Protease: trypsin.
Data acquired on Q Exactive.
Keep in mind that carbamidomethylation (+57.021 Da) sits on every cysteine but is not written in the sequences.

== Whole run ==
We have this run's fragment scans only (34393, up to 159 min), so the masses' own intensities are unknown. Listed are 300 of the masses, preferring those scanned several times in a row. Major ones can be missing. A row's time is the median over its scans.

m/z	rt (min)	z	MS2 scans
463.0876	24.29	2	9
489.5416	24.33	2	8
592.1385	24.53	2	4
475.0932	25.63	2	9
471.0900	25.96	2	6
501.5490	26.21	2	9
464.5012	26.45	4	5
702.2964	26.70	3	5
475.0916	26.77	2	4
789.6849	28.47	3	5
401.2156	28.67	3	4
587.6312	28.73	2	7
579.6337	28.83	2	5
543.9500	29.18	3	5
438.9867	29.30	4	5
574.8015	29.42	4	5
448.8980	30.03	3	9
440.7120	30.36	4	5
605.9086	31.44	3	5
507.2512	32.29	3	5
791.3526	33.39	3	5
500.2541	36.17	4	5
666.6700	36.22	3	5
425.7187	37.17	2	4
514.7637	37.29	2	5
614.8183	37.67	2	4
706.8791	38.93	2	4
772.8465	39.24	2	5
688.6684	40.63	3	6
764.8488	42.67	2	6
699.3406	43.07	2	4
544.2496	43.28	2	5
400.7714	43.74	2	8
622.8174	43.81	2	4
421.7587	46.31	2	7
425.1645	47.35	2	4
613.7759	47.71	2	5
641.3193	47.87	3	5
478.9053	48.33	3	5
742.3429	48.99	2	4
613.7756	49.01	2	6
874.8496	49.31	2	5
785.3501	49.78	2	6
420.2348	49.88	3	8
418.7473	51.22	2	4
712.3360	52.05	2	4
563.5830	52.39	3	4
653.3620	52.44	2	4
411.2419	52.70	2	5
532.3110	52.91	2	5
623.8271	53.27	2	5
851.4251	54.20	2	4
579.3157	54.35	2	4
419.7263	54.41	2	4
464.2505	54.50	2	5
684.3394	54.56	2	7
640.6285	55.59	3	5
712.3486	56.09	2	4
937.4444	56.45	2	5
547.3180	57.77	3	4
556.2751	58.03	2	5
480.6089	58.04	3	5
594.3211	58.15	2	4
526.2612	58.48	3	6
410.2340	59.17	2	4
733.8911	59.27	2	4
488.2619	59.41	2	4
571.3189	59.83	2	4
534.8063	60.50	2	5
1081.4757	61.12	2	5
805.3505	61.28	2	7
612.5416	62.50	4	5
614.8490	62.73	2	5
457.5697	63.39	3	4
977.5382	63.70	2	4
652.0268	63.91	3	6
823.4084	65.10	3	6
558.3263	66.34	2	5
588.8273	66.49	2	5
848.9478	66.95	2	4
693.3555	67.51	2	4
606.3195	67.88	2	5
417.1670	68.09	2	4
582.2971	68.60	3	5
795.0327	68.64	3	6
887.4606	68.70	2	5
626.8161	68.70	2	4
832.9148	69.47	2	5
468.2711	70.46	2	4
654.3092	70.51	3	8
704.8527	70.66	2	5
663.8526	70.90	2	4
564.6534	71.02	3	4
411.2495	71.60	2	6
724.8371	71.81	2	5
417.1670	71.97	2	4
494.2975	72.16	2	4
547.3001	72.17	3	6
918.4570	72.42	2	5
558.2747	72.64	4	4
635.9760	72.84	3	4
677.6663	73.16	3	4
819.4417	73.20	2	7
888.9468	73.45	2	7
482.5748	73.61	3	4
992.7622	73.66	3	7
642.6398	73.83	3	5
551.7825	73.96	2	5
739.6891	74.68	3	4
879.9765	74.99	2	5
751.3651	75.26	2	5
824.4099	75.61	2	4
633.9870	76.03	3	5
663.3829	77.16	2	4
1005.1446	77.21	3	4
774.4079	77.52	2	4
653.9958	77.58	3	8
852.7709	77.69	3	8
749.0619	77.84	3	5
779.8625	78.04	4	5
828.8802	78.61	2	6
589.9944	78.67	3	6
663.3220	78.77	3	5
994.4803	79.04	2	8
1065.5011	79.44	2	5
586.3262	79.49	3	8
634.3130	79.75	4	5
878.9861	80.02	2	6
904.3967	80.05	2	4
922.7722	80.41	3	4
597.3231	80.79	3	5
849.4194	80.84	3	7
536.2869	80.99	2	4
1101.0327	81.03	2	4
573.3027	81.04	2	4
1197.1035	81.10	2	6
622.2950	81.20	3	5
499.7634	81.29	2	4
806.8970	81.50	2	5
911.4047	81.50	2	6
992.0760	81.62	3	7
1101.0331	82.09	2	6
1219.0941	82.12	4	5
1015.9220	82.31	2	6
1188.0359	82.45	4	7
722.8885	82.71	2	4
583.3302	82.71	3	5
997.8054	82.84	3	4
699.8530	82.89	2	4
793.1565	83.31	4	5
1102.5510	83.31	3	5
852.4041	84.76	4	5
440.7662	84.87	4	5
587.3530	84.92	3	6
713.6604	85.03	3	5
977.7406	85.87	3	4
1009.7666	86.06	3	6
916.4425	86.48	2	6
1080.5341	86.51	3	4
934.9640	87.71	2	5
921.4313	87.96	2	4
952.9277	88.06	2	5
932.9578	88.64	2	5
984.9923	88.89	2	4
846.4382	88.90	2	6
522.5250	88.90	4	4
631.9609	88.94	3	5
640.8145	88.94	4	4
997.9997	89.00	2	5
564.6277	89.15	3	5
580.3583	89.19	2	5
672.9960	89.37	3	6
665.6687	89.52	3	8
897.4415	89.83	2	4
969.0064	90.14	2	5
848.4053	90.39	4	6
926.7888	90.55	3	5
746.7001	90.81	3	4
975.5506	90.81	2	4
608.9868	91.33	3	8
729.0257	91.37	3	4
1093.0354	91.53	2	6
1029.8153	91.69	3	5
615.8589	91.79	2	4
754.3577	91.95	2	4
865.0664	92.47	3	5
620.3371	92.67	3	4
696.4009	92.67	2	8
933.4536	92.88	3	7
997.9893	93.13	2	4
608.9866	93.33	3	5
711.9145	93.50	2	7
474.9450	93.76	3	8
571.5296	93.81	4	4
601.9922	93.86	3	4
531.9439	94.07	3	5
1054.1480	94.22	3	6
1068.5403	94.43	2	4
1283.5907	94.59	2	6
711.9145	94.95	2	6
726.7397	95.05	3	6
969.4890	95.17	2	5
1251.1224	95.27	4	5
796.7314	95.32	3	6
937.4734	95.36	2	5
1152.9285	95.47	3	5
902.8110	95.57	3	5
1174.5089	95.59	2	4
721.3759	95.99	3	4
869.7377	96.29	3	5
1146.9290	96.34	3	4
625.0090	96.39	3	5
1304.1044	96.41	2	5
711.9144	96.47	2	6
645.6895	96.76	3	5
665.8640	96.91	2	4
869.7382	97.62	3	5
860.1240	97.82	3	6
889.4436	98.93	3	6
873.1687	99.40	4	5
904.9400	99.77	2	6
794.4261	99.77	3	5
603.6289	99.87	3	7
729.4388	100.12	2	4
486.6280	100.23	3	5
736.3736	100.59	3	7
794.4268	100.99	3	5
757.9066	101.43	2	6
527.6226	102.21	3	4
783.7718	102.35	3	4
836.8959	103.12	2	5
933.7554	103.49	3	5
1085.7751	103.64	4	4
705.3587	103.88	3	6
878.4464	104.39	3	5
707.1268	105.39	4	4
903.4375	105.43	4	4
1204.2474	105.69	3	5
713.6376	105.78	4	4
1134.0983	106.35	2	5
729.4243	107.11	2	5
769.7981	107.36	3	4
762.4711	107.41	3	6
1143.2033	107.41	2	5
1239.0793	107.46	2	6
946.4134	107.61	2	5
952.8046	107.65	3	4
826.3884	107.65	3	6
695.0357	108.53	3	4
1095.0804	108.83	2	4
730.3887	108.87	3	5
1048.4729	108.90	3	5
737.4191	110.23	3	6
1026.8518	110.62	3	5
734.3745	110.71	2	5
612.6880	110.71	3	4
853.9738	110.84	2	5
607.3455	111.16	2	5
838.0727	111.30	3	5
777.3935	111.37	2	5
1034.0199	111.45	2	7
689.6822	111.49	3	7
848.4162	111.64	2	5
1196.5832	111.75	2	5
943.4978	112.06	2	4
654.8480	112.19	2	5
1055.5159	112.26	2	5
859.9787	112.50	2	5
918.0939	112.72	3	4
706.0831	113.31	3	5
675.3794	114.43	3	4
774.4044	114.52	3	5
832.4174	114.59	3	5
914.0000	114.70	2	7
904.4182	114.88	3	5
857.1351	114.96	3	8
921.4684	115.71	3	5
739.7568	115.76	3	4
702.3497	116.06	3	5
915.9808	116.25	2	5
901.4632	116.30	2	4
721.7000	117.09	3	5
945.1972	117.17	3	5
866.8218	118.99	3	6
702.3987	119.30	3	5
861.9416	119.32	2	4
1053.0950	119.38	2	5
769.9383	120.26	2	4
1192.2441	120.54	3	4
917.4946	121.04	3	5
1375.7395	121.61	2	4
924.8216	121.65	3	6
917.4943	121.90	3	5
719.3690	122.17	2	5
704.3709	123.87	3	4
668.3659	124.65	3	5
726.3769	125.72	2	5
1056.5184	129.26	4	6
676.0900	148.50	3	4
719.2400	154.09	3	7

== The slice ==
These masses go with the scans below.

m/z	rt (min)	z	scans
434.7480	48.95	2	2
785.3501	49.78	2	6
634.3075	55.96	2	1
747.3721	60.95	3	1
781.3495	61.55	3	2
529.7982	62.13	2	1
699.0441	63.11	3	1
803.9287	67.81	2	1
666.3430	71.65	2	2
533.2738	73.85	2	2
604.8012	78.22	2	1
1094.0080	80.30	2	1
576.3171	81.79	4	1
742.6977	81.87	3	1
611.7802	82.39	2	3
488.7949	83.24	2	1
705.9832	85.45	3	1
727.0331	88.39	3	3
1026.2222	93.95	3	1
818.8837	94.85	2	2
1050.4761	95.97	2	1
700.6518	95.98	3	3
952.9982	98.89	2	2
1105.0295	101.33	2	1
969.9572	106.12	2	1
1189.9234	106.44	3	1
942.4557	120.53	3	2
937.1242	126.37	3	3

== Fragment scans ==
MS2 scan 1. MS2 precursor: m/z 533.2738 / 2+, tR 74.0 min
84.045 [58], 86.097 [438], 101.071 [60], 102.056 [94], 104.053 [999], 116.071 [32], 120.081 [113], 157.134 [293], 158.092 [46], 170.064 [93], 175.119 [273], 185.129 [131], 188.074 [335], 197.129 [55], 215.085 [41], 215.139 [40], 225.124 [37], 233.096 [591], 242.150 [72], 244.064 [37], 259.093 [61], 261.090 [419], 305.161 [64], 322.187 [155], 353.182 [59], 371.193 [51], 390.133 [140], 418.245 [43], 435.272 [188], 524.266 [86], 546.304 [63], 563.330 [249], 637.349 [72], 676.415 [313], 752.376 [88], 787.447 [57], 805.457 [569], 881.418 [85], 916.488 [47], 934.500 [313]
Peptide matches: {"MEELQLFR": "almost certain, 99%"}
Interpreted peaks: 84.045 -> immonium E-H2O, 86.097 -> immonium L/I, 101.071 -> immonium Q, 102.056 -> immonium E, 104.053 -> immonium M, 120.081 -> immonium F, 158.092 -> y1-NH3, 175.119 -> y1, 233.096 -> a2, 242.150 -> LQ internal, 259.093 -> EE internal, 261.090 -> b2, 305.161 -> y2-NH3, 322.187 -> y2, 353.182 -> ELQ-H2O internal, 371.193 -> ELQ internal, 390.133 -> b3, 418.245 -> y3-NH3, 435.272 -> y3, 524.266 -> p-H2O(2+), 546.304 -> y4-NH3, 563.330 -> y4, 676.415 -> y5, 787.447 -> y6-H2O, 805.457 -> y6, 916.488 -> y7-H2O, 934.500 -> y7

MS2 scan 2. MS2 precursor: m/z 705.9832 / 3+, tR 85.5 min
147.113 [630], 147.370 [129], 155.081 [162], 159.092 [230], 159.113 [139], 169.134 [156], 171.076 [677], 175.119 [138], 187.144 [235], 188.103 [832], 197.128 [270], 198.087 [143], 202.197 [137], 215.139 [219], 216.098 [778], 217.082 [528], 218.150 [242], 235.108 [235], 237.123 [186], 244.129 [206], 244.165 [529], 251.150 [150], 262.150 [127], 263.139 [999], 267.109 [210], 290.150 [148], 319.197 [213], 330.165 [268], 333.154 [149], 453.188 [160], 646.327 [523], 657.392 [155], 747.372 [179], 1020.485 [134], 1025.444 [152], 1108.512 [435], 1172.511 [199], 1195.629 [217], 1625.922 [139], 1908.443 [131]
Peptide matches: {"NTYWEHIFDDTM[+15.9949]DLTAK": "highly likely, 90%"}
Interpreted peaks: 147.113 -> y1, 159.092 -> immonium W, 188.103 -> a2, 198.087 -> b2-H2O, 216.098 -> b2, 218.150 -> y2, 319.197 -> y3, 330.165 -> DLT internal, 453.188 -> WEH internal, 1025.444 -> y9, 1108.512 -> y10-CH4SO, 1172.511 -> y10

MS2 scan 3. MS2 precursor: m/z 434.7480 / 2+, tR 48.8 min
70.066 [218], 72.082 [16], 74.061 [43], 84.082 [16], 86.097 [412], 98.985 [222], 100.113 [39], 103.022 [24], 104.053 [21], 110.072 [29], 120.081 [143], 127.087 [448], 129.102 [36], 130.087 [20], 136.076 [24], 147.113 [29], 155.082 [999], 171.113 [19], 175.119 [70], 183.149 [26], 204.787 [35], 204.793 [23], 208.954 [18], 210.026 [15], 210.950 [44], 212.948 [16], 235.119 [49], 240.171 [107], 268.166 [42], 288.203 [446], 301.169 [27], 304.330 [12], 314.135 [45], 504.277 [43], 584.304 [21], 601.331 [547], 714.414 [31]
Peptide matches: {"GPIPTDLR": "almost certain, 99%"}
Interpreted peaks: 70.066 -> immonium P, 74.061 -> immonium T, 86.097 -> immonium L/I, 127.087 -> a2, 155.082 -> b2, 175.119 -> y1, 240.171 -> a3, 268.166 -> b3, 288.203 -> y2, 301.169 -> y5(2+), 314.135 -> PTD internal, 504.277 -> y4, 584.304 -> y5-NH3, 601.331 -> y5, 714.414 -> y6

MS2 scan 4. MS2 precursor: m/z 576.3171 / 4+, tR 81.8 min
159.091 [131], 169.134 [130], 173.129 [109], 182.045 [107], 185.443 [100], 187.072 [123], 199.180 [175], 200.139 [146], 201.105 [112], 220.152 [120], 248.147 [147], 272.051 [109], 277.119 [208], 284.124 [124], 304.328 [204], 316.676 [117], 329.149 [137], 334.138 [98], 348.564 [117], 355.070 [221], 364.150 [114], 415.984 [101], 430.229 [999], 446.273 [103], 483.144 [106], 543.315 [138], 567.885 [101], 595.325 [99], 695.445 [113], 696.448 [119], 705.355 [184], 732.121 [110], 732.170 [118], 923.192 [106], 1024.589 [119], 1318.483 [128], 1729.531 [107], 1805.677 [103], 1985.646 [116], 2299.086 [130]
Peptide matches: {"AKYDNIFEGLKPVNGLLPGEK": "about even, 60%"}
Interpreted peaks: 200.139 -> b2, 284.124 -> PGE internal, 334.138 -> FEG internal, 430.229 -> y4, 543.315 -> y5, 705.355 -> b6

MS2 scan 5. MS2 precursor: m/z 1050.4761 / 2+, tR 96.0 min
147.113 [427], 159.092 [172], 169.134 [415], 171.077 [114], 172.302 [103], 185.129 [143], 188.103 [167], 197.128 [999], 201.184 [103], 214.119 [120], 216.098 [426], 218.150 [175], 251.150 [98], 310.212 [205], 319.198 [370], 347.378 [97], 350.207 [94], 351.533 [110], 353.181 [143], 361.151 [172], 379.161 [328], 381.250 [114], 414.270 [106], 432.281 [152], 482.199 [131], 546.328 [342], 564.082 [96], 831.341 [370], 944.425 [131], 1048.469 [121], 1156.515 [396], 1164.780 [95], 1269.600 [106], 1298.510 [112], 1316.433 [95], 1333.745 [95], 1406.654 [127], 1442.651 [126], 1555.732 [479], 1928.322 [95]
Against scan 2, this peptide measures about 15.99 Da lighter. Shared peaks include scan 2's b2, y1, y2 and y3. Moved by the same mass: scan 2's y10 to 1156.515.
Peptide matches: {"NTYWEHIFDDTMDLTAK": "almost certain, 99%"}
Interpreted peaks: 147.113 -> y1, 159.092 -> immonium W, 188.103 -> a2, 216.098 -> b2, 218.150 -> y2, 251.150 -> HI internal, 319.198 -> y3, 361.151 -> b3-H2O, 379.161 -> b3, 414.270 -> y4-H2O, 432.281 -> y4, 831.341 -> b6, 944.425 -> b7, 1156.515 -> y10, 1269.600 -> y11, 1406.654 -> y12

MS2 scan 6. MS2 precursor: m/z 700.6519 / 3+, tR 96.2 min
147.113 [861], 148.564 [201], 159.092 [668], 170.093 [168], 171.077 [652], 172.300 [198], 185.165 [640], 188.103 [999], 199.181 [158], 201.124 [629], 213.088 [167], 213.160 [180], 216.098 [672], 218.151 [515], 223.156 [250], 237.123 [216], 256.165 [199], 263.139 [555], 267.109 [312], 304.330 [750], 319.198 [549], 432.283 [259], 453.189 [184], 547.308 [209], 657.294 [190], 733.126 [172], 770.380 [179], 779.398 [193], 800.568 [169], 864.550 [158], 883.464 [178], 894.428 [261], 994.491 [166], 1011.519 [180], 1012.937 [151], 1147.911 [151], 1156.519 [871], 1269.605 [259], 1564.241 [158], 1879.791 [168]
The same neutral mass as scan 5, at another charge and at about the same time. Recurring here: that scan's b2, y1, y2, y3, y4, y10 and y11.
Peptide matches: {"NTYWEHIFDDTMDLTAK": "almost certain, 99%"}
Interpreted peaks: 147.113 -> y1, 159.092 -> immonium W, 188.103 -> a2, 201.124 -> y2-NH3, 216.098 -> b2, 218.151 -> y2, 267.109 -> EH internal, 319.198 -> y3, 432.283 -> y4, 453.189 -> WEH internal, 547.308 -> y5, 779.398 -> y7, 894.428 -> y8, 1156.519 -> y10, 1269.605 -> y11

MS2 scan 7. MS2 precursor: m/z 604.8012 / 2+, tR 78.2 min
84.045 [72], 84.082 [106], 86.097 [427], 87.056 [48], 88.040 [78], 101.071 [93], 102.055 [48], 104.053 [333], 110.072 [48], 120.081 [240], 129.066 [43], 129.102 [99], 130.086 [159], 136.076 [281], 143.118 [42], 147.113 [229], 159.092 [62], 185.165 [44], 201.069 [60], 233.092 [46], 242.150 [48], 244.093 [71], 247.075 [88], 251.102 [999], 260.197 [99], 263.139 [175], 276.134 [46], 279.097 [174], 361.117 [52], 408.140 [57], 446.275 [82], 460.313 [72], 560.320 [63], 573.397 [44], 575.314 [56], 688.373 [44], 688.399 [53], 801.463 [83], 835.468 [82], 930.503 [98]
Peptide matches: {"DYELQNWIK": "almost certain, 99%"}
Interpreted peaks: 84.045 -> immonium E-H2O, 84.082 -> immonium K-NH3, 86.097 -> immonium L/I, 87.056 -> immonium N, 88.040 -> a1, 101.071 -> immonium Q, 102.055 -> immonium E, 129.102 -> y1-H2O, 130.086 -> y1-NH3, 136.076 -> immonium Y, 147.113 -> y1, 159.092 -> immonium W, 242.150 -> LQ internal, 251.102 -> a2, 260.197 -> y2, 279.097 -> b2, 408.140 -> b3, 446.275 -> y3, 560.320 -> y4, 688.373 -> y5, 801.463 -> y6, 930.503 -> y7

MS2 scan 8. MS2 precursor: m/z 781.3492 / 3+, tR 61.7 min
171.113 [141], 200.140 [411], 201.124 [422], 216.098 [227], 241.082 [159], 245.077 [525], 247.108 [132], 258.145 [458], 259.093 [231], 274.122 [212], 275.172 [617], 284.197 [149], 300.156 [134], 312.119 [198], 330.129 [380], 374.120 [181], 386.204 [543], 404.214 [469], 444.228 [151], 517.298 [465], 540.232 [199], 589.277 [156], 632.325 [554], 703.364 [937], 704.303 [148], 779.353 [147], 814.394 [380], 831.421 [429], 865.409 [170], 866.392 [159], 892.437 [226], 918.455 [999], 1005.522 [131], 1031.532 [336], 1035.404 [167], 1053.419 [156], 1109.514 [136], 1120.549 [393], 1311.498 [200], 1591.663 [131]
Peptide matches: {"EYKWDSEDEELSQADIEQK": "almost certain, 99%"}
Interpreted peaks: 201.124 -> LS internal, 216.098 -> SQ internal, 241.082 -> EE-H2O internal, 245.077 -> ED internal, 258.145 -> y2-NH3, 259.093 -> EE internal, 275.172 -> y2, 300.156 -> ADI internal, 374.120 -> EDE internal, 386.204 -> y3-H2O, 404.214 -> y3, 517.298 -> y4, 589.277 -> b4-H2O, 632.325 -> y5, 703.364 -> y6, 704.303 -> b5-H2O, 814.394 -> y7-NH3, 831.421 -> y7, 918.455 -> y8, 1031.532 -> y9, 1035.404 -> b8-H2O, 1053.419 -> b8, 1311.498 -> b10

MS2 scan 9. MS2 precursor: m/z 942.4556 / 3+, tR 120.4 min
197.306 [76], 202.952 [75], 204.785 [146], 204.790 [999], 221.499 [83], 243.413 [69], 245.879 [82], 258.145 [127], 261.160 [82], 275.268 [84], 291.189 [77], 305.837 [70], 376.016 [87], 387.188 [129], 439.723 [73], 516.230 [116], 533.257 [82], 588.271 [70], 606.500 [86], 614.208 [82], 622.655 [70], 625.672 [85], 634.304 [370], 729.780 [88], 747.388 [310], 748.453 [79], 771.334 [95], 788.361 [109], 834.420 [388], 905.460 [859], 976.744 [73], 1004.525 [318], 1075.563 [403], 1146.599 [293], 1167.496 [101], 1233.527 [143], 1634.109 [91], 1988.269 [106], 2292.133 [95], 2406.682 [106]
Peptide matches: {"LDINQGM[+15.9949]LGDCWFLAAVASLTQEEK": "highly likely, 90%"}
Interpreted peaks: 258.145 -> y2-H2O, 261.160 -> FL internal, 387.188 -> y3-H2O, 516.230 -> y4-NH3, 533.257 -> y4, 634.304 -> y5, 747.388 -> y6, 771.334 -> b7-NH3, 788.361 -> b7, 834.420 -> y7, 905.460 -> y8, 1004.525 -> y9, 1075.563 -> y10, 1146.599 -> y11, 1233.527 -> b11

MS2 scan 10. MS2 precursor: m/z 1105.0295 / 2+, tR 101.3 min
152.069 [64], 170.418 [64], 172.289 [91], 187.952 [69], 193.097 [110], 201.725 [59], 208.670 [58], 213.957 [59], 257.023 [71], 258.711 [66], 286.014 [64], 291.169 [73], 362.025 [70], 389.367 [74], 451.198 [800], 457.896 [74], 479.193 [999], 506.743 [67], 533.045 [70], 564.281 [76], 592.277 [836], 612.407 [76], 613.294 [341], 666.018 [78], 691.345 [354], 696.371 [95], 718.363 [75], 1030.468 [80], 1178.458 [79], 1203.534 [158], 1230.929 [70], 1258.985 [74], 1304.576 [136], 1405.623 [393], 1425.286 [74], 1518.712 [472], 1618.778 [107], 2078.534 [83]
Peptide matches: {"[-17.0265]-QFGYLVLTTSSGIMDHEEAK": "highly likely, 90%"}
Interpreted peaks: 451.198 -> a4, 479.193 -> b4, 564.281 -> a5, 592.277 -> b5, 613.294 -> y5, 691.345 -> b6, 1203.534 -> y11, 1304.576 -> y12, 1405.623 -> y13, 1518.712 -> y14

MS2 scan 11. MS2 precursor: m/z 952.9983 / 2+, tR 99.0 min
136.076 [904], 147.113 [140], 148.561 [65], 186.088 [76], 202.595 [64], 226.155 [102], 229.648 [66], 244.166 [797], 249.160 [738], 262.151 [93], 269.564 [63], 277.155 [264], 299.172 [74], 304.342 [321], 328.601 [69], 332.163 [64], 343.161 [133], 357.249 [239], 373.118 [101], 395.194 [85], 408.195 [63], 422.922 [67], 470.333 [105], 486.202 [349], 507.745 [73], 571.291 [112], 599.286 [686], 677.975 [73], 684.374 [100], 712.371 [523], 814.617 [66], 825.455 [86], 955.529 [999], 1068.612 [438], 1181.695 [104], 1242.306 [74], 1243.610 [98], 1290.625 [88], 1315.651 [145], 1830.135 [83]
Peptide matches: {"YLGGDSMLLPDCILLPK": "almost certain, 99%"}
Interpreted peaks: 136.076 -> immonium Y, 147.113 -> y1, 226.155 -> y2-H2O, 244.166 -> y2, 249.160 -> a2, 277.155 -> b2, 332.163 -> SML internal, 343.161 -> LGGD internal, 357.249 -> y3, 373.118 -> PDC internal, 470.333 -> y4, 486.202 -> LPDC internal, 599.286 -> PDCIL internal, 712.371 -> PDCILL internal, 955.529 -> y8, 1068.612 -> y9, 1181.695 -> y10

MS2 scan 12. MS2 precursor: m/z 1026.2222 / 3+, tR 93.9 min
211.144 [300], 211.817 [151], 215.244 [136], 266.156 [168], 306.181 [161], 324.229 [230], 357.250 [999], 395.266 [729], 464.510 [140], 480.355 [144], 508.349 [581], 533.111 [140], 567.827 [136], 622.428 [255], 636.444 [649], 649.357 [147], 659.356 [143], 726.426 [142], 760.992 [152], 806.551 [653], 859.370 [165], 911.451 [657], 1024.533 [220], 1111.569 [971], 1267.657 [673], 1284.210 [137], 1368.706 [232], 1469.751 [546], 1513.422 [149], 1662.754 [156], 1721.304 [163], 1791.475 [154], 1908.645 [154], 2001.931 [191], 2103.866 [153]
Peptide matches: {"AVKPLIAIPTTAGTGSETTGVSIFDYEPLK": "highly likely, 90%"}
Interpreted peaks: 211.144 -> PL internal, 324.229 -> PLI internal, 357.250 -> y3, 395.266 -> b8-NH3(2+), 508.349 -> PLIAI internal, 622.428 -> b6, 649.357 -> y5, 806.551 -> b8, 911.451 -> y7, 1024.533 -> y8, 1111.569 -> y9, 1267.657 -> y11, 1368.706 -> y12, 1469.751 -> y13

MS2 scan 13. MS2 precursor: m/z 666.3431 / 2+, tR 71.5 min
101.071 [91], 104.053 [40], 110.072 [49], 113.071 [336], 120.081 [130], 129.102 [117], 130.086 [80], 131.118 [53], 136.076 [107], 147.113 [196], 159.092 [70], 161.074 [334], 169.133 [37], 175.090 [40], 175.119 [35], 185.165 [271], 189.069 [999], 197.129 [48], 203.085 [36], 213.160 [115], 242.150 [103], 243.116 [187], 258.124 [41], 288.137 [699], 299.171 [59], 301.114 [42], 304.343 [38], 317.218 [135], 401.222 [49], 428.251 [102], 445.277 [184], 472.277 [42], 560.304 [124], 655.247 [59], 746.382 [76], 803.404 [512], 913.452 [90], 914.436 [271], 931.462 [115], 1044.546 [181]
Peptide matches: {"GMVIQGWDQGLK": "almost certain, 99%"}
Interpreted peaks: 101.071 -> immonium Q, 104.053 -> immonium M, 129.102 -> y1-H2O, 130.086 -> y1-NH3, 147.113 -> y1, 159.092 -> immonium W, 161.074 -> a2, 185.165 -> VI-CO internal, 189.069 -> b2, 213.160 -> VI internal, 242.150 -> IQ internal, 288.137 -> b3, 299.171 -> IQG internal, 301.114 -> DQG internal, 317.218 -> y3, 401.222 -> b4, 428.251 -> y4-NH3, 445.277 -> y4, 560.304 -> y5, 746.382 -> y6, 803.404 -> y7, 913.452 -> y8-H2O, 914.436 -> y8-NH3, 931.462 -> y8, 1044.546 -> y9

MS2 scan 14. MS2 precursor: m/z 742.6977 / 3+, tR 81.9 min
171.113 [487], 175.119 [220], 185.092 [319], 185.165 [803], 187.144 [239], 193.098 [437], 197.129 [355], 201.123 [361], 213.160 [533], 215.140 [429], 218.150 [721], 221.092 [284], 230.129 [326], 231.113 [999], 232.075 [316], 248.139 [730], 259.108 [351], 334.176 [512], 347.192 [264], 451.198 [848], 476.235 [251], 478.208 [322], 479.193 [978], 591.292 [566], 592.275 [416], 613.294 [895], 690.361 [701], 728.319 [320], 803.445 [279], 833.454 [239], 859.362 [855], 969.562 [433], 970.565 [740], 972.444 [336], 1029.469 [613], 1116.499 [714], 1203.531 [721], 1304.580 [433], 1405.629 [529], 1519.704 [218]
Against scan 10, this peptide measures about 17.03 Da heavier. Shared peaks include scan 10's y5, y11, y12 and y13.
Peptide matches: {"QFGYLVLTTSSGIMDHEEAK": "almost certain, 99%"}
Interpreted peaks: 171.113 -> GI internal, 185.165 -> LV-CO internal, 187.144 -> LT-CO internal, 193.098 -> GY-CO internal, 197.129 -> LT-H2O internal, 201.123 -> y2-NH3, 213.160 -> LV internal, 215.140 -> LT internal, 218.150 -> y2, 221.092 -> GY internal, 248.139 -> a2, 259.108 -> b2-NH3, 334.176 -> GYL internal, 347.192 -> y3, 476.235 -> y4, 478.208 -> b4-H2O, 479.193 -> b4-NH3, 591.292 -> b5-H2O, 592.275 -> b5-NH3, 613.294 -> y5, 690.361 -> b6-H2O, 728.319 -> y6, 803.445 -> b7-H2O, 859.362 -> y7, 972.444 -> y8, 1029.469 -> y9, 1116.499 -> y10, 1203.531 -> y11, 1304.580 -> y12, 1405.629 -> y13

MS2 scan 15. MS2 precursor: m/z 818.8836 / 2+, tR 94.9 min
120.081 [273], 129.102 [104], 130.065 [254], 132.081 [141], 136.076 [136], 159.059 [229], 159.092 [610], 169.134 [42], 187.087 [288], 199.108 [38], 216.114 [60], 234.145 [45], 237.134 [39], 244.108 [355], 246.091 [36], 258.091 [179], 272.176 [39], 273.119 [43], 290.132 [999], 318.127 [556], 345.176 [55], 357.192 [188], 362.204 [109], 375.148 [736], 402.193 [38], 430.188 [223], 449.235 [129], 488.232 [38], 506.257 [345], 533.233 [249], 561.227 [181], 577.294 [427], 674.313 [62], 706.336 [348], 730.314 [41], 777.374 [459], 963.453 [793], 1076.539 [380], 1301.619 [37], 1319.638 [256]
Peptide matches: {"MWGWIWGE[+14.0157]AGSQSK": "more likely than not, 65%"}
Interpreted peaks: 129.102 -> y1-H2O, 159.092 -> immonium W, 216.114 -> WG-CO internal, 234.145 -> y2, 244.108 -> WG internal, 273.119 -> GSQ internal, 290.132 -> a2, 318.127 -> b2, 345.176 -> y3-NH3, 357.192 -> GWI internal, 362.204 -> y3, 375.148 -> b3, 430.188 -> WGW internal, 449.235 -> y4, 506.257 -> y5, 533.233 -> a4, 561.227 -> b4, 577.294 -> y6, 674.313 -> b5, 777.374 -> y8, 963.453 -> y9, 1076.539 -> y10, 1301.619 -> y12-H2O, 1319.638 -> y12

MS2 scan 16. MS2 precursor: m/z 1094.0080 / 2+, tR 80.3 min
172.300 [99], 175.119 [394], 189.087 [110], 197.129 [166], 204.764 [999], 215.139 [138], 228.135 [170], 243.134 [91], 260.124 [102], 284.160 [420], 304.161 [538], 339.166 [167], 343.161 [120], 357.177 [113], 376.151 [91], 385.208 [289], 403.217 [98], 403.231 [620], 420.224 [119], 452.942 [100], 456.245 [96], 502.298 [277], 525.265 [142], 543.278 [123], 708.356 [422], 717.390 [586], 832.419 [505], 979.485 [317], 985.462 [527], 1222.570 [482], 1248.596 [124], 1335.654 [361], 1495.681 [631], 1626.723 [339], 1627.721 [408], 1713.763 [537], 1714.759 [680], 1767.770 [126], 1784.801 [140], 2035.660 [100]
Peptide matches: {"STLTASMCLENFDSQVVER": "almost certain, 99%"}
Interpreted peaks: 175.119 -> y1, 189.087 -> b2, 197.129 -> TL-H2O internal, 215.139 -> TL internal, 228.135 -> QV internal, 243.134 -> LE internal, 260.124 -> TAS internal, 284.160 -> b3-H2O, 304.161 -> y2, 339.166 -> LEN-H2O internal, 357.177 -> LEN internal, 385.208 -> b4-H2O, 403.217 -> b4, 403.231 -> y3, 456.245 -> b5-H2O, 502.298 -> y4, 543.278 -> b6-H2O, 717.390 -> y6, 832.419 -> y7, 979.485 -> y8, 1222.570 -> y10, 1335.654 -> y11, 1495.681 -> y12, 1626.723 -> y13, 1627.721 -> y13 iso1, 1713.763 -> y14, 1714.759 -> y14 iso1, 1767.770 -> b16-NH3, 1784.801 -> b16

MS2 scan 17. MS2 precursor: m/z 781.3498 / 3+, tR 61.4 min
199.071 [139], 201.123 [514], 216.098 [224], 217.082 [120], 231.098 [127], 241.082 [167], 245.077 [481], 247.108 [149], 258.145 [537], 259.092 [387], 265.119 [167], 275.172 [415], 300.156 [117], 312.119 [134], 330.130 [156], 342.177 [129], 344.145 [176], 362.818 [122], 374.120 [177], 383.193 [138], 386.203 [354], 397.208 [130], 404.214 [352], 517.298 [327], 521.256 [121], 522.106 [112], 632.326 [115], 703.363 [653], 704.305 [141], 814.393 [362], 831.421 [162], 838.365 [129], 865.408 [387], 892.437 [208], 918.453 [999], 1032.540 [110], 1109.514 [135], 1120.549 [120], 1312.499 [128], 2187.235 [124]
The same precursor as scan 8 and at about the same time. The peaks in common include scan 8's y2, y3, y4, y5, y6, y7 and y8.
Peptide matches: {"EYKWDSEDEELSQADIEQK": "highly likely, 90%"}
Interpreted peaks: 199.071 -> SE-H2O internal, 201.123 -> LS internal, 216.098 -> SQ internal, 217.082 -> SE internal, 231.098 -> EE-CO internal, 241.082 -> EE-H2O internal, 245.077 -> ED internal, 258.145 -> y2-NH3, 259.092 -> EE internal, 265.119 -> a2, 275.172 -> y2, 300.156 -> ADI internal, 374.120 -> EDE internal, 386.203 -> y3-H2O, 404.214 -> y3, 517.298 -> y4, 632.326 -> y5, 703.363 -> y6, 704.305 -> b5-H2O, 814.393 -> y7-NH3, 831.421 -> y7, 918.453 -> y8

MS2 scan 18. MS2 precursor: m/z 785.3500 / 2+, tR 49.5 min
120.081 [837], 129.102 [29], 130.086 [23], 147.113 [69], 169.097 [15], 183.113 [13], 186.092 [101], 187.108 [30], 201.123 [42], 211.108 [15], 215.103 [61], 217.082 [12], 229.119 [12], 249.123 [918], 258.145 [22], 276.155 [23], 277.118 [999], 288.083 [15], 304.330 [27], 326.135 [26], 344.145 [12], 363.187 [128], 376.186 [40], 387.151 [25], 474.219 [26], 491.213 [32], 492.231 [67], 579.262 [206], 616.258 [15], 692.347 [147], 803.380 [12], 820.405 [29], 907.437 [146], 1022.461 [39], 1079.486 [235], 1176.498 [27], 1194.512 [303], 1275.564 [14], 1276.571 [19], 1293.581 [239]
Peptide matches: {"FEVDGDSQLSESEK": "almost certain, 99%"}
Interpreted peaks: 120.081 -> immonium F, 129.102 -> y1-H2O, 130.086 -> y1-NH3, 147.113 -> y1, 183.113 -> LS-H2O internal, 187.108 -> VD-CO internal, 201.123 -> LS internal, 211.108 -> EV-H2O internal, 215.103 -> VD internal, 217.082 -> SE internal, 229.119 -> EV internal, 249.123 -> a2, 258.145 -> y2-H2O, 276.155 -> y2, 277.118 -> b2, 288.083 -> DGD internal, 326.135 -> EVD-H2O internal, 344.145 -> EVD internal, 363.187 -> y3, 376.186 -> b3, 387.151 -> VDGD internal, 474.219 -> y4-H2O, 491.213 -> b4, 492.231 -> y4, 579.262 -> y5, 692.347 -> y6, 803.380 -> y7-NH3, 820.405 -> y7, 907.437 -> y8, 1022.461 -> y9, 1079.486 -> y10, 1176.498 -> y11-H2O, 1194.512 -> y11, 1275.564 -> y12-H2O, 1276.571 -> y12-H2O iso1, 1293.581 -> y12

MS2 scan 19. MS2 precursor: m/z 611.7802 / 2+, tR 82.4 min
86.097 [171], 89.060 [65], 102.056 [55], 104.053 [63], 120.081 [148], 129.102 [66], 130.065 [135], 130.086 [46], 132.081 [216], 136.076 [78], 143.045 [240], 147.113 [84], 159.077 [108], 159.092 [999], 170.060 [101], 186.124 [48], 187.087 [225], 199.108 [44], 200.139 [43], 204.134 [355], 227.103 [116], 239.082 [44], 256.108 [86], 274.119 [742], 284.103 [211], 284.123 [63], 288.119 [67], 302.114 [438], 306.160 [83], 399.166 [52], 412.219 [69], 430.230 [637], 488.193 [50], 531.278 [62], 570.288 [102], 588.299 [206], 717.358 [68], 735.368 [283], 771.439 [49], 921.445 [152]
Peptide matches: {"DWWFGTPEGK": "almost certain, 99%"}
Interpreted peaks: 102.056 -> immonium E, 120.081 -> immonium F, 129.102 -> y1-H2O, 130.086 -> y1-NH3, 147.113 -> y1, 159.077 -> GT internal, 159.092 -> immonium W, 186.124 -> y2-H2O, 199.108 -> TP internal, 204.134 -> y2, 227.103 -> PE internal, 274.119 -> a2, 284.103 -> b2-H2O, 284.123 -> PEG internal, 302.114 -> b2, 412.219 -> y4-H2O, 430.230 -> y4, 488.193 -> b3, 531.278 -> y5, 570.288 -> y6-H2O, 588.299 -> y6, 717.358 -> y7-H2O, 735.368 -> y7, 921.445 -> y8

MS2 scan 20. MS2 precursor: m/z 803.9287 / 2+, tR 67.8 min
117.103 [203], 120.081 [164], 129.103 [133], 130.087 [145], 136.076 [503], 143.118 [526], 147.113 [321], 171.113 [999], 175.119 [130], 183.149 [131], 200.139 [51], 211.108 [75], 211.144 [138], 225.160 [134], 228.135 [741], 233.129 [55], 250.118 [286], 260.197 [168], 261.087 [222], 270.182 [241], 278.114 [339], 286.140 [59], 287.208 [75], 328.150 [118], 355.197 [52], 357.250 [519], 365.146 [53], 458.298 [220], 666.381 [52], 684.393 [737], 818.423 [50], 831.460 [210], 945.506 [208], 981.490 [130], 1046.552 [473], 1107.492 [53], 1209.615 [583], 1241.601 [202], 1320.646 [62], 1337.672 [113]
Peptide matches: {"AVVQYTNFPETPIK": "almost certain, 99%"}
Interpreted peaks: 120.081 -> immonium F, 129.103 -> y1-H2O, 130.087 -> y1-NH3, 136.076 -> immonium Y, 143.118 -> a2, 147.113 -> y1, 171.113 -> b2, 183.149 -> PI-CO internal, 200.139 -> VQ-CO internal, 211.144 -> PI internal, 228.135 -> VQ internal, 260.197 -> y2, 270.182 -> b3, 328.150 -> PET internal, 357.250 -> y3, 458.298 -> y4, 666.381 -> y6-H2O, 684.393 -> y6, 831.460 -> y7, 945.506 -> y8, 1046.552 -> y9, 1209.615 -> y10, 1320.646 -> y11-NH3, 1337.672 -> y11

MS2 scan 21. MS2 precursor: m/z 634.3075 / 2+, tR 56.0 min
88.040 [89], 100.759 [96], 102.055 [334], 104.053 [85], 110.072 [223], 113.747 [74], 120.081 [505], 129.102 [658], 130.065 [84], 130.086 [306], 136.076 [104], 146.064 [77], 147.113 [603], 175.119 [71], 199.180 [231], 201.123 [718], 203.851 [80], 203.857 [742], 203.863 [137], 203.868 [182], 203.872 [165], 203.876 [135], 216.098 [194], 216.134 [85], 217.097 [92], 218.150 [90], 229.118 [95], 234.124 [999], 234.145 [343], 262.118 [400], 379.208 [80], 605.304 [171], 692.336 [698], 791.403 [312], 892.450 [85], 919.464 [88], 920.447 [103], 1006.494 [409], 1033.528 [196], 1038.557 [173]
Peptide matches: {"NFSQVSPEFGR": "almost certain, 99%"}
Interpreted peaks: 102.055 -> immonium E, 120.081 -> immonium F, 175.119 -> y1, 234.124 -> a2, 262.118 -> b2, 379.208 -> y3, 605.304 -> y5, 692.336 -> y6, 791.403 -> y7, 919.464 -> y8, 1006.494 -> y9

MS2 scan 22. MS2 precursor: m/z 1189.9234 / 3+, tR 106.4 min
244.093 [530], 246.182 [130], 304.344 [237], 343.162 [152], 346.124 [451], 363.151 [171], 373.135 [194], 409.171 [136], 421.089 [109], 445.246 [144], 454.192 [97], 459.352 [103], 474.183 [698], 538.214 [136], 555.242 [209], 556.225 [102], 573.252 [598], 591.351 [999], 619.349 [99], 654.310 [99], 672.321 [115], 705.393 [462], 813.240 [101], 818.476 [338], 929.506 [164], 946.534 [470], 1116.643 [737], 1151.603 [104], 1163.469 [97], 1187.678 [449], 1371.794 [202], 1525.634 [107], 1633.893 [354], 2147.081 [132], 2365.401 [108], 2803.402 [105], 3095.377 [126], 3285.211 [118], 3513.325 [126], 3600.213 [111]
Peptide matches: {"TEDQVVSSDFISDTHSSVFDALAGIQLNPTFVK": "highly likely, 90%"}
Interpreted peaks: 244.093 -> DQ internal, 246.182 -> y2, 343.162 -> DQV internal, 346.124 -> b3, 373.135 -> EDQ internal, 445.246 -> PTFV internal, 474.183 -> b4, 555.242 -> b5-H2O, 556.225 -> b5-NH3, 573.252 -> b5, 591.351 -> y5, 654.310 -> b6-H2O, 672.321 -> b6, 705.393 -> y6, 818.476 -> y7, 929.506 -> y8-NH3, 946.534 -> y8, 1116.643 -> y10, 1187.678 -> y11, 1371.794 -> y13, 1633.893 -> y15

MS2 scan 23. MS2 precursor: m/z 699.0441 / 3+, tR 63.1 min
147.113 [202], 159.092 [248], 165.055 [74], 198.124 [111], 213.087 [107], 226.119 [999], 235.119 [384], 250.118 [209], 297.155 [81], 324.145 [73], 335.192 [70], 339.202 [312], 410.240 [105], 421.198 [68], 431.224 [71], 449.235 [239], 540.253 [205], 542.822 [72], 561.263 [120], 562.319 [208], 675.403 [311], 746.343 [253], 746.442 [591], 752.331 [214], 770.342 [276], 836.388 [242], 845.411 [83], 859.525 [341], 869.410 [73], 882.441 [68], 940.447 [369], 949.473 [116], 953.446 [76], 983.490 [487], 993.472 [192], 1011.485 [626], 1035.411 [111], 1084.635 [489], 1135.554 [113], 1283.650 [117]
Peptide matches: {"ETGRNPDVAAPQLALINTSK": "almost certain, 99%"}
Interpreted peaks: 147.113 -> y1, 198.124 -> PQ-CO internal, 213.087 -> b2-H2O, 226.119 -> PQ internal, 297.155 -> APQ internal, 335.192 -> y3, 339.202 -> PQL internal, 410.240 -> APQL internal, 431.224 -> y4-H2O, 449.235 -> y4, 540.253 -> b5-H2O, 542.822 -> y10(2+), 562.319 -> y5, 675.403 -> y6, 746.442 -> y7, 752.331 -> b7-H2O, 770.342 -> b7, 859.525 -> y8, 869.410 -> b8, 940.447 -> b9, 983.490 -> a10, 993.472 -> b10-H2O, 1011.485 -> b10, 1084.635 -> y10
Likely co-fragmented peptide: LAWVGHDSSISVVNAANDNK [z=3] - 561.263 -> y5, 746.343 -> y7, 845.411 -> y8, 953.446 -> b9

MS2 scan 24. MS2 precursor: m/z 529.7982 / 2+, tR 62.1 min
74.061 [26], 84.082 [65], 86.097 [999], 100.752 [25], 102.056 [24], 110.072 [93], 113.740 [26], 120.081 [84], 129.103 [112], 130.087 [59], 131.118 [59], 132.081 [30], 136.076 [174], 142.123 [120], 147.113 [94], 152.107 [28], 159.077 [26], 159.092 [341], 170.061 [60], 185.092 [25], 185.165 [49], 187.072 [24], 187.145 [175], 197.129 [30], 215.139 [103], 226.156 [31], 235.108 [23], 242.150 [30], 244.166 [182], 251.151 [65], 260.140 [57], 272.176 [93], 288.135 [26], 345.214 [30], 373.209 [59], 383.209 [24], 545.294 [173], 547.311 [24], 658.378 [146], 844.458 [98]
Peptide matches: {"LTWIAETPK": "almost certain, 99%"}
Interpreted peaks: 74.061 -> immonium T, 84.082 -> immonium K-NH3, 86.097 -> immonium L/I, 102.056 -> immonium E, 129.103 -> y1-H2O, 130.087 -> y1-NH3, 147.113 -> y1, 159.092 -> immonium W, 187.145 -> a2, 197.129 -> b2-H2O, 215.139 -> b2, 226.156 -> y2-H2O, 244.166 -> y2, 260.140 -> TW-CO internal, 288.135 -> TW internal, 345.214 -> y3, 383.209 -> b3-H2O, 545.294 -> y5, 658.378 -> y6, 844.458 -> y7

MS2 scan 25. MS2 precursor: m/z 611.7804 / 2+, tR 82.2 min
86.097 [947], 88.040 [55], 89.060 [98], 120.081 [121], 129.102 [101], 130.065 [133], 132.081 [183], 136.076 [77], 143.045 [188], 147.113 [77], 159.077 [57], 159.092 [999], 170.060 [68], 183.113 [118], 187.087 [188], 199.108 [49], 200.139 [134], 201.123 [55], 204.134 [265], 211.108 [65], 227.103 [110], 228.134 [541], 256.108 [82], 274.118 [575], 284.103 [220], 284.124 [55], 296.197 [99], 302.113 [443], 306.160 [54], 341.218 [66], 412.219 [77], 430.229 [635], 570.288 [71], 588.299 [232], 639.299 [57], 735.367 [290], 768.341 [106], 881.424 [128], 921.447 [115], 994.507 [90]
Same precursor as scan 19 and at about the same time. The peaks in common include that scan's b2, y1, y2, y4, y6, y7 and y8.
Peptide matches: {"DWWFGTPEGK": "almost certain, 99%"}
Interpreted peaks: 88.040 -> a1, 120.081 -> immonium F, 129.102 -> y1-H2O, 147.113 -> y1, 159.077 -> GT internal, 159.092 -> immonium W, 199.108 -> TP internal, 204.134 -> y2, 227.103 -> PE internal, 274.118 -> a2, 284.103 -> b2-H2O, 284.124 -> PEG internal, 302.113 -> b2, 412.219 -> y4-H2O, 430.229 -> y4, 570.288 -> y6-H2O, 588.299 -> y6, 735.367 -> y7, 921.447 -> y8
Likely co-fragmented peptide: INILEDFTEK [z=2] - 228.134 -> b2, 341.218 -> b3, 639.299 -> y5, 768.341 -> y6, 881.424 -> y7, 994.507 -> y8

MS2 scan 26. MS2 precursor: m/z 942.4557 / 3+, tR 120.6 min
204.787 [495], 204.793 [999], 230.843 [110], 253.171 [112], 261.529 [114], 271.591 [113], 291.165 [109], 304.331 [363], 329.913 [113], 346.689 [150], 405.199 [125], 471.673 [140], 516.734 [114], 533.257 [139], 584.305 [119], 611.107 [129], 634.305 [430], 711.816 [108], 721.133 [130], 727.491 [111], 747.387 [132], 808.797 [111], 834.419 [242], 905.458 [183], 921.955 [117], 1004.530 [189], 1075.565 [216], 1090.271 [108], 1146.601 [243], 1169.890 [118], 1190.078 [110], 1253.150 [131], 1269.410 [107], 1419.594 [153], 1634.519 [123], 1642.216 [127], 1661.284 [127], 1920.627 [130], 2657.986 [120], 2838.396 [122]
Same precursor as scan 9 and at about the same time. Shared peaks include that scan's y4, y5, y6, y7, y8, y9, y10 and y11.
Peptide matches: {"LDINQGM[+15.9949]LGDCWFLAAVASLTQEEK": "highly likely, 90%"}
Interpreted peaks: 405.199 -> y3, 533.257 -> y4, 584.305 -> b5, 634.305 -> y5, 747.387 -> y6, 834.419 -> y7, 905.458 -> y8, 1004.530 -> y9, 1075.565 -> y10, 1146.601 -> y11, 1419.594 -> b12

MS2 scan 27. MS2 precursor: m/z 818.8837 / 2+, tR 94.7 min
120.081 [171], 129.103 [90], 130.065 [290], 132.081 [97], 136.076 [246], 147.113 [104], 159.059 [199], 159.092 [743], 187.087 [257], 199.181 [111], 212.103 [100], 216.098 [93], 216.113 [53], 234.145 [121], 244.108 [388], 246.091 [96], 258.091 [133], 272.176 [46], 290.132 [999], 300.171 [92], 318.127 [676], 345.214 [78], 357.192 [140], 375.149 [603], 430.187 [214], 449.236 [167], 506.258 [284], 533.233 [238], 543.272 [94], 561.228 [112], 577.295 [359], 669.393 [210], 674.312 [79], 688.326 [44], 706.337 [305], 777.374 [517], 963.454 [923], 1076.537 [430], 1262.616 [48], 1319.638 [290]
Peptide matches: {"MWGWIWGE[+14.0157]AGSQSK": "about even, 45%"}
Interpreted peaks: 129.103 -> y1-H2O, 147.113 -> y1, 159.092 -> immonium W, 216.098 -> SQ internal, 216.113 -> WG-CO internal, 234.145 -> y2, 244.108 -> WG internal, 272.176 -> WI-CO internal, 290.132 -> a2, 300.171 -> WI internal, 318.127 -> b2, 357.192 -> GWI internal, 375.149 -> b3, 430.187 -> WGW internal, 449.236 -> y4, 506.258 -> y5, 533.233 -> a4, 543.272 -> WGWI internal, 561.228 -> b4, 577.295 -> y6, 674.312 -> b5, 777.374 -> y8, 963.454 -> y9, 1076.537 -> y10, 1262.616 -> y11, 1319.638 -> y12

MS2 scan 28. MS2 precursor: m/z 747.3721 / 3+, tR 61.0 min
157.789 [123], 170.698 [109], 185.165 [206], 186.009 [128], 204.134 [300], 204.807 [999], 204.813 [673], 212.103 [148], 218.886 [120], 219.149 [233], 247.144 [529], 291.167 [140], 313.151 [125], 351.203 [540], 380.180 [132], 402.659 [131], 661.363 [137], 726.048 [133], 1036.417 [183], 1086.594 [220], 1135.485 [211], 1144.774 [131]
Peptide matches: {"KYDDQDNFKPNTLNPVFGK": "about even, 60%"}
Interpreted peaks: 204.134 -> y2, 313.151 -> PNT internal, 351.203 -> y3, 661.363 -> y6, 1086.594 -> y10

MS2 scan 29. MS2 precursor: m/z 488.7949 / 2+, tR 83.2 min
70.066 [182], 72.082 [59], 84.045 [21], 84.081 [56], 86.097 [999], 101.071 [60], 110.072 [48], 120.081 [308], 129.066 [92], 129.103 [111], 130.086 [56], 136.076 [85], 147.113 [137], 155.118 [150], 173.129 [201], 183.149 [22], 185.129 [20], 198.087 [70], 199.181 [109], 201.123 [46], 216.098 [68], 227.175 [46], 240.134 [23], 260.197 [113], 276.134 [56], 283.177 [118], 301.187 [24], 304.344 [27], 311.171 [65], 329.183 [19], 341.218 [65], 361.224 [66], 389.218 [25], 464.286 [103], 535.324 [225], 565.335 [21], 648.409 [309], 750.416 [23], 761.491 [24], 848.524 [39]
Peptide matches: {"AGSILAGFLK": "almost certain, 99%"}
Interpreted peaks: 84.081 -> immonium K-NH3, 86.097 -> immonium L/I, 101.071 -> a2, 120.081 -> immonium F, 129.066 -> b2, 129.103 -> y1-H2O, 130.086 -> y1-NH3, 147.113 -> y1, 173.129 -> SI-CO internal, 185.129 -> LA internal, 198.087 -> b3-H2O, 199.181 -> IL-CO internal, 201.123 -> SI internal, 216.098 -> b3, 227.175 -> IL internal, 260.197 -> y2, 276.134 -> AGF internal, 301.187 -> a4, 311.171 -> b4-H2O, 329.183 -> b4, 389.218 -> LAGF internal, 464.286 -> y4, 535.324 -> y5, 648.409 -> y6, 761.491 -> y7, 848.524 -> y8

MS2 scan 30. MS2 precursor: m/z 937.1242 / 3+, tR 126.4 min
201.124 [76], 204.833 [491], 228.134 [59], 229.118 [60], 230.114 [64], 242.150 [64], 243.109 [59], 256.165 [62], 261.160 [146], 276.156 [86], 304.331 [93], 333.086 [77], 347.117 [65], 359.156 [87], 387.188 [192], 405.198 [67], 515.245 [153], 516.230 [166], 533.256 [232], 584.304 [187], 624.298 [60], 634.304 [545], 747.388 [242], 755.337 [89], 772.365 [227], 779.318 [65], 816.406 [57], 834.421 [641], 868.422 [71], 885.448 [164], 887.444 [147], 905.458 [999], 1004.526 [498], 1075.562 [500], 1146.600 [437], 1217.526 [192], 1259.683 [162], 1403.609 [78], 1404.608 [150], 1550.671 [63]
Relative to scan 9, the neutral mass is about 15.99 Da lighter. Recurring here: scan 9's y4, y5, y6, y7, y8, y9, y10 and y11. Shifted by that mass: scan 9's b7 to 772.365, b11 to 1217.526.
Peptide matches: {"LDINQGMLGDCWFLAAVASLTQEEK": "almost certain, 99%"}
Interpreted peaks: 201.124 -> a2, 228.134 -> IN internal, 229.118 -> b2, 230.114 -> TQ internal, 242.150 -> AAV internal, 243.109 -> NQ internal, 256.165 -> LAA internal, 261.160 -> FL internal, 276.156 -> y2, 333.086 -> GDC internal, 347.117 -> CW internal, 359.156 -> TQE internal, 387.188 -> y3-H2O, 405.198 -> y3, 515.245 -> y4-H2O, 516.230 -> y4-NH3, 533.256 -> y4, 584.304 -> b5, 624.298 -> b6-NH3, 634.304 -> y5, 747.388 -> y6, 755.337 -> b7-NH3, 772.365 -> b7, 816.406 -> y7-H2O, 834.421 -> y7, 868.422 -> b8-NH3, 885.448 -> b8, 887.444 -> y8-H2O, 905.458 -> y8, 1004.526 -> y9, 1075.562 -> y10, 1146.600 -> y11, 1217.526 -> b11, 1259.683 -> y12, 1403.609 -> b12, 1550.671 -> b13

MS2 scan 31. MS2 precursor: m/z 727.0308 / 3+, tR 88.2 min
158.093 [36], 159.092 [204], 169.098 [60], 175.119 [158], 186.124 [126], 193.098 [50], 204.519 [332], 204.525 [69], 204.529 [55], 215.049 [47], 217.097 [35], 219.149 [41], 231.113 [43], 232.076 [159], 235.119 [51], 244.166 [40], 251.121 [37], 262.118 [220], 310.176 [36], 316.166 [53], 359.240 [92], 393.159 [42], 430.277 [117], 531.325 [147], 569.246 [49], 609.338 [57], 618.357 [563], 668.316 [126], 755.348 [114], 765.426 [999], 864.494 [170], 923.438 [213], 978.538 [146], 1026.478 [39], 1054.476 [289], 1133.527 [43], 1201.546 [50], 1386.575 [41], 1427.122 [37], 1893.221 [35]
Peptide matches: {"GYNPHVSPAMFNVFSTAALR": "almost certain, 99%"}
Interpreted peaks: 158.093 -> y1-NH3, 169.098 -> PA internal, 175.119 -> y1, 193.098 -> a2, 235.119 -> PH internal, 262.118 -> FN internal, 359.240 -> y3, 393.159 -> MFN internal, 430.277 -> y4, 531.325 -> y5, 569.246 -> b5, 618.357 -> y6, 668.316 -> b6, 755.348 -> b7, 765.426 -> y7, 864.494 -> y8, 923.438 -> b9, 978.538 -> y9, 1026.478 -> a10, 1054.476 -> b10, 1201.546 -> b11

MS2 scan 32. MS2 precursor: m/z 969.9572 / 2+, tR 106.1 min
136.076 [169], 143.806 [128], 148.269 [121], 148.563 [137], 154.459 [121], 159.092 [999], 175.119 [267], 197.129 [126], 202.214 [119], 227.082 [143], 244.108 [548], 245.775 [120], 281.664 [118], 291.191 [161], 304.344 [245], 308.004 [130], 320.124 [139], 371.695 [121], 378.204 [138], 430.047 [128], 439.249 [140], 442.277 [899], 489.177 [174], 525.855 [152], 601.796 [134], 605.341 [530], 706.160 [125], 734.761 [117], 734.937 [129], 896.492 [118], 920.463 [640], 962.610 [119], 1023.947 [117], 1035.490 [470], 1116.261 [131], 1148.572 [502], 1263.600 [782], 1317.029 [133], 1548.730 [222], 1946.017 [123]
Peptide matches: {"WGFDGLDLDWEYPAVR": "almost certain, 99%"}
Interpreted peaks: 136.076 -> immonium Y, 159.092 -> immonium W, 175.119 -> y1, 244.108 -> b2, 320.124 -> GFD internal, 442.277 -> y4, 605.341 -> y5, 920.463 -> y7, 1035.490 -> y8, 1148.572 -> y9, 1263.600 -> y10, 1548.730 -> y13

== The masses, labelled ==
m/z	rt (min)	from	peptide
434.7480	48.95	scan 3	GPIPTDLR
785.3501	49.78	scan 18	FEVDGDSQLSESEK
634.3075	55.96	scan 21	NFSQVSPEFGR
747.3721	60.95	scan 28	KYDDQDNFKPNTLNPVFGK (uncertain)
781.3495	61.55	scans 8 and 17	EYKWDSEDEELSQADIEQK
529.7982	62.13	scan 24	LTWIAETPK
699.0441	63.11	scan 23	ETGRNPDVAAPQLALINTSK
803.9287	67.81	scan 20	AVVQYTNFPETPIK
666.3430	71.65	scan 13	GMVIQGWDQGLK
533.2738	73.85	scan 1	MEELQLFR
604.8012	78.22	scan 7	DYELQNWIK
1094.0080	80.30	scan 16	STLTASMCLENFDSQVVER
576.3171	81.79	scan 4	AKYDNIFEGLKPVNGLLPGEK (uncertain)
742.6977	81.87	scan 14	QFGYLVLTTSSGIMDHEEAK
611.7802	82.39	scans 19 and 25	DWWFGTPEGK
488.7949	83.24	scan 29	AGSILAGFLK
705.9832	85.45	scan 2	NTYWEHIFDDTM[+15.9949]DLTAK
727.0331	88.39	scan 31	GYNPHVSPAMFNVFSTAALR
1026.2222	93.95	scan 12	AVKPLIAIPTTAGTGSETTGVSIFDYEPLK
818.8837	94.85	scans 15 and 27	MWGWIWGE[+14.0157]AGSQSK (uncertain)
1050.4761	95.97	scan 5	NTYWEHIFDDTMDLTAK
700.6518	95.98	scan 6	NTYWEHIFDDTMDLTAK
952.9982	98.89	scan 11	YLGGDSMLLPDCILLPK
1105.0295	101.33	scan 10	[-17.0265]-QFGYLVLTTSSGIMDHEEAK
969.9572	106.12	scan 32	WGFDGLDLDWEYPAVR
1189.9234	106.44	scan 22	TEDQVVSSDFISDTHSSVFDALAGIQLNPTFVK
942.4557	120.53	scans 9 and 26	LDINQGM[+15.9949]LGDCWFLAAVASLTQEEK
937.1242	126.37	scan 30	LDINQGMLGDCWFLAAVASLTQEEK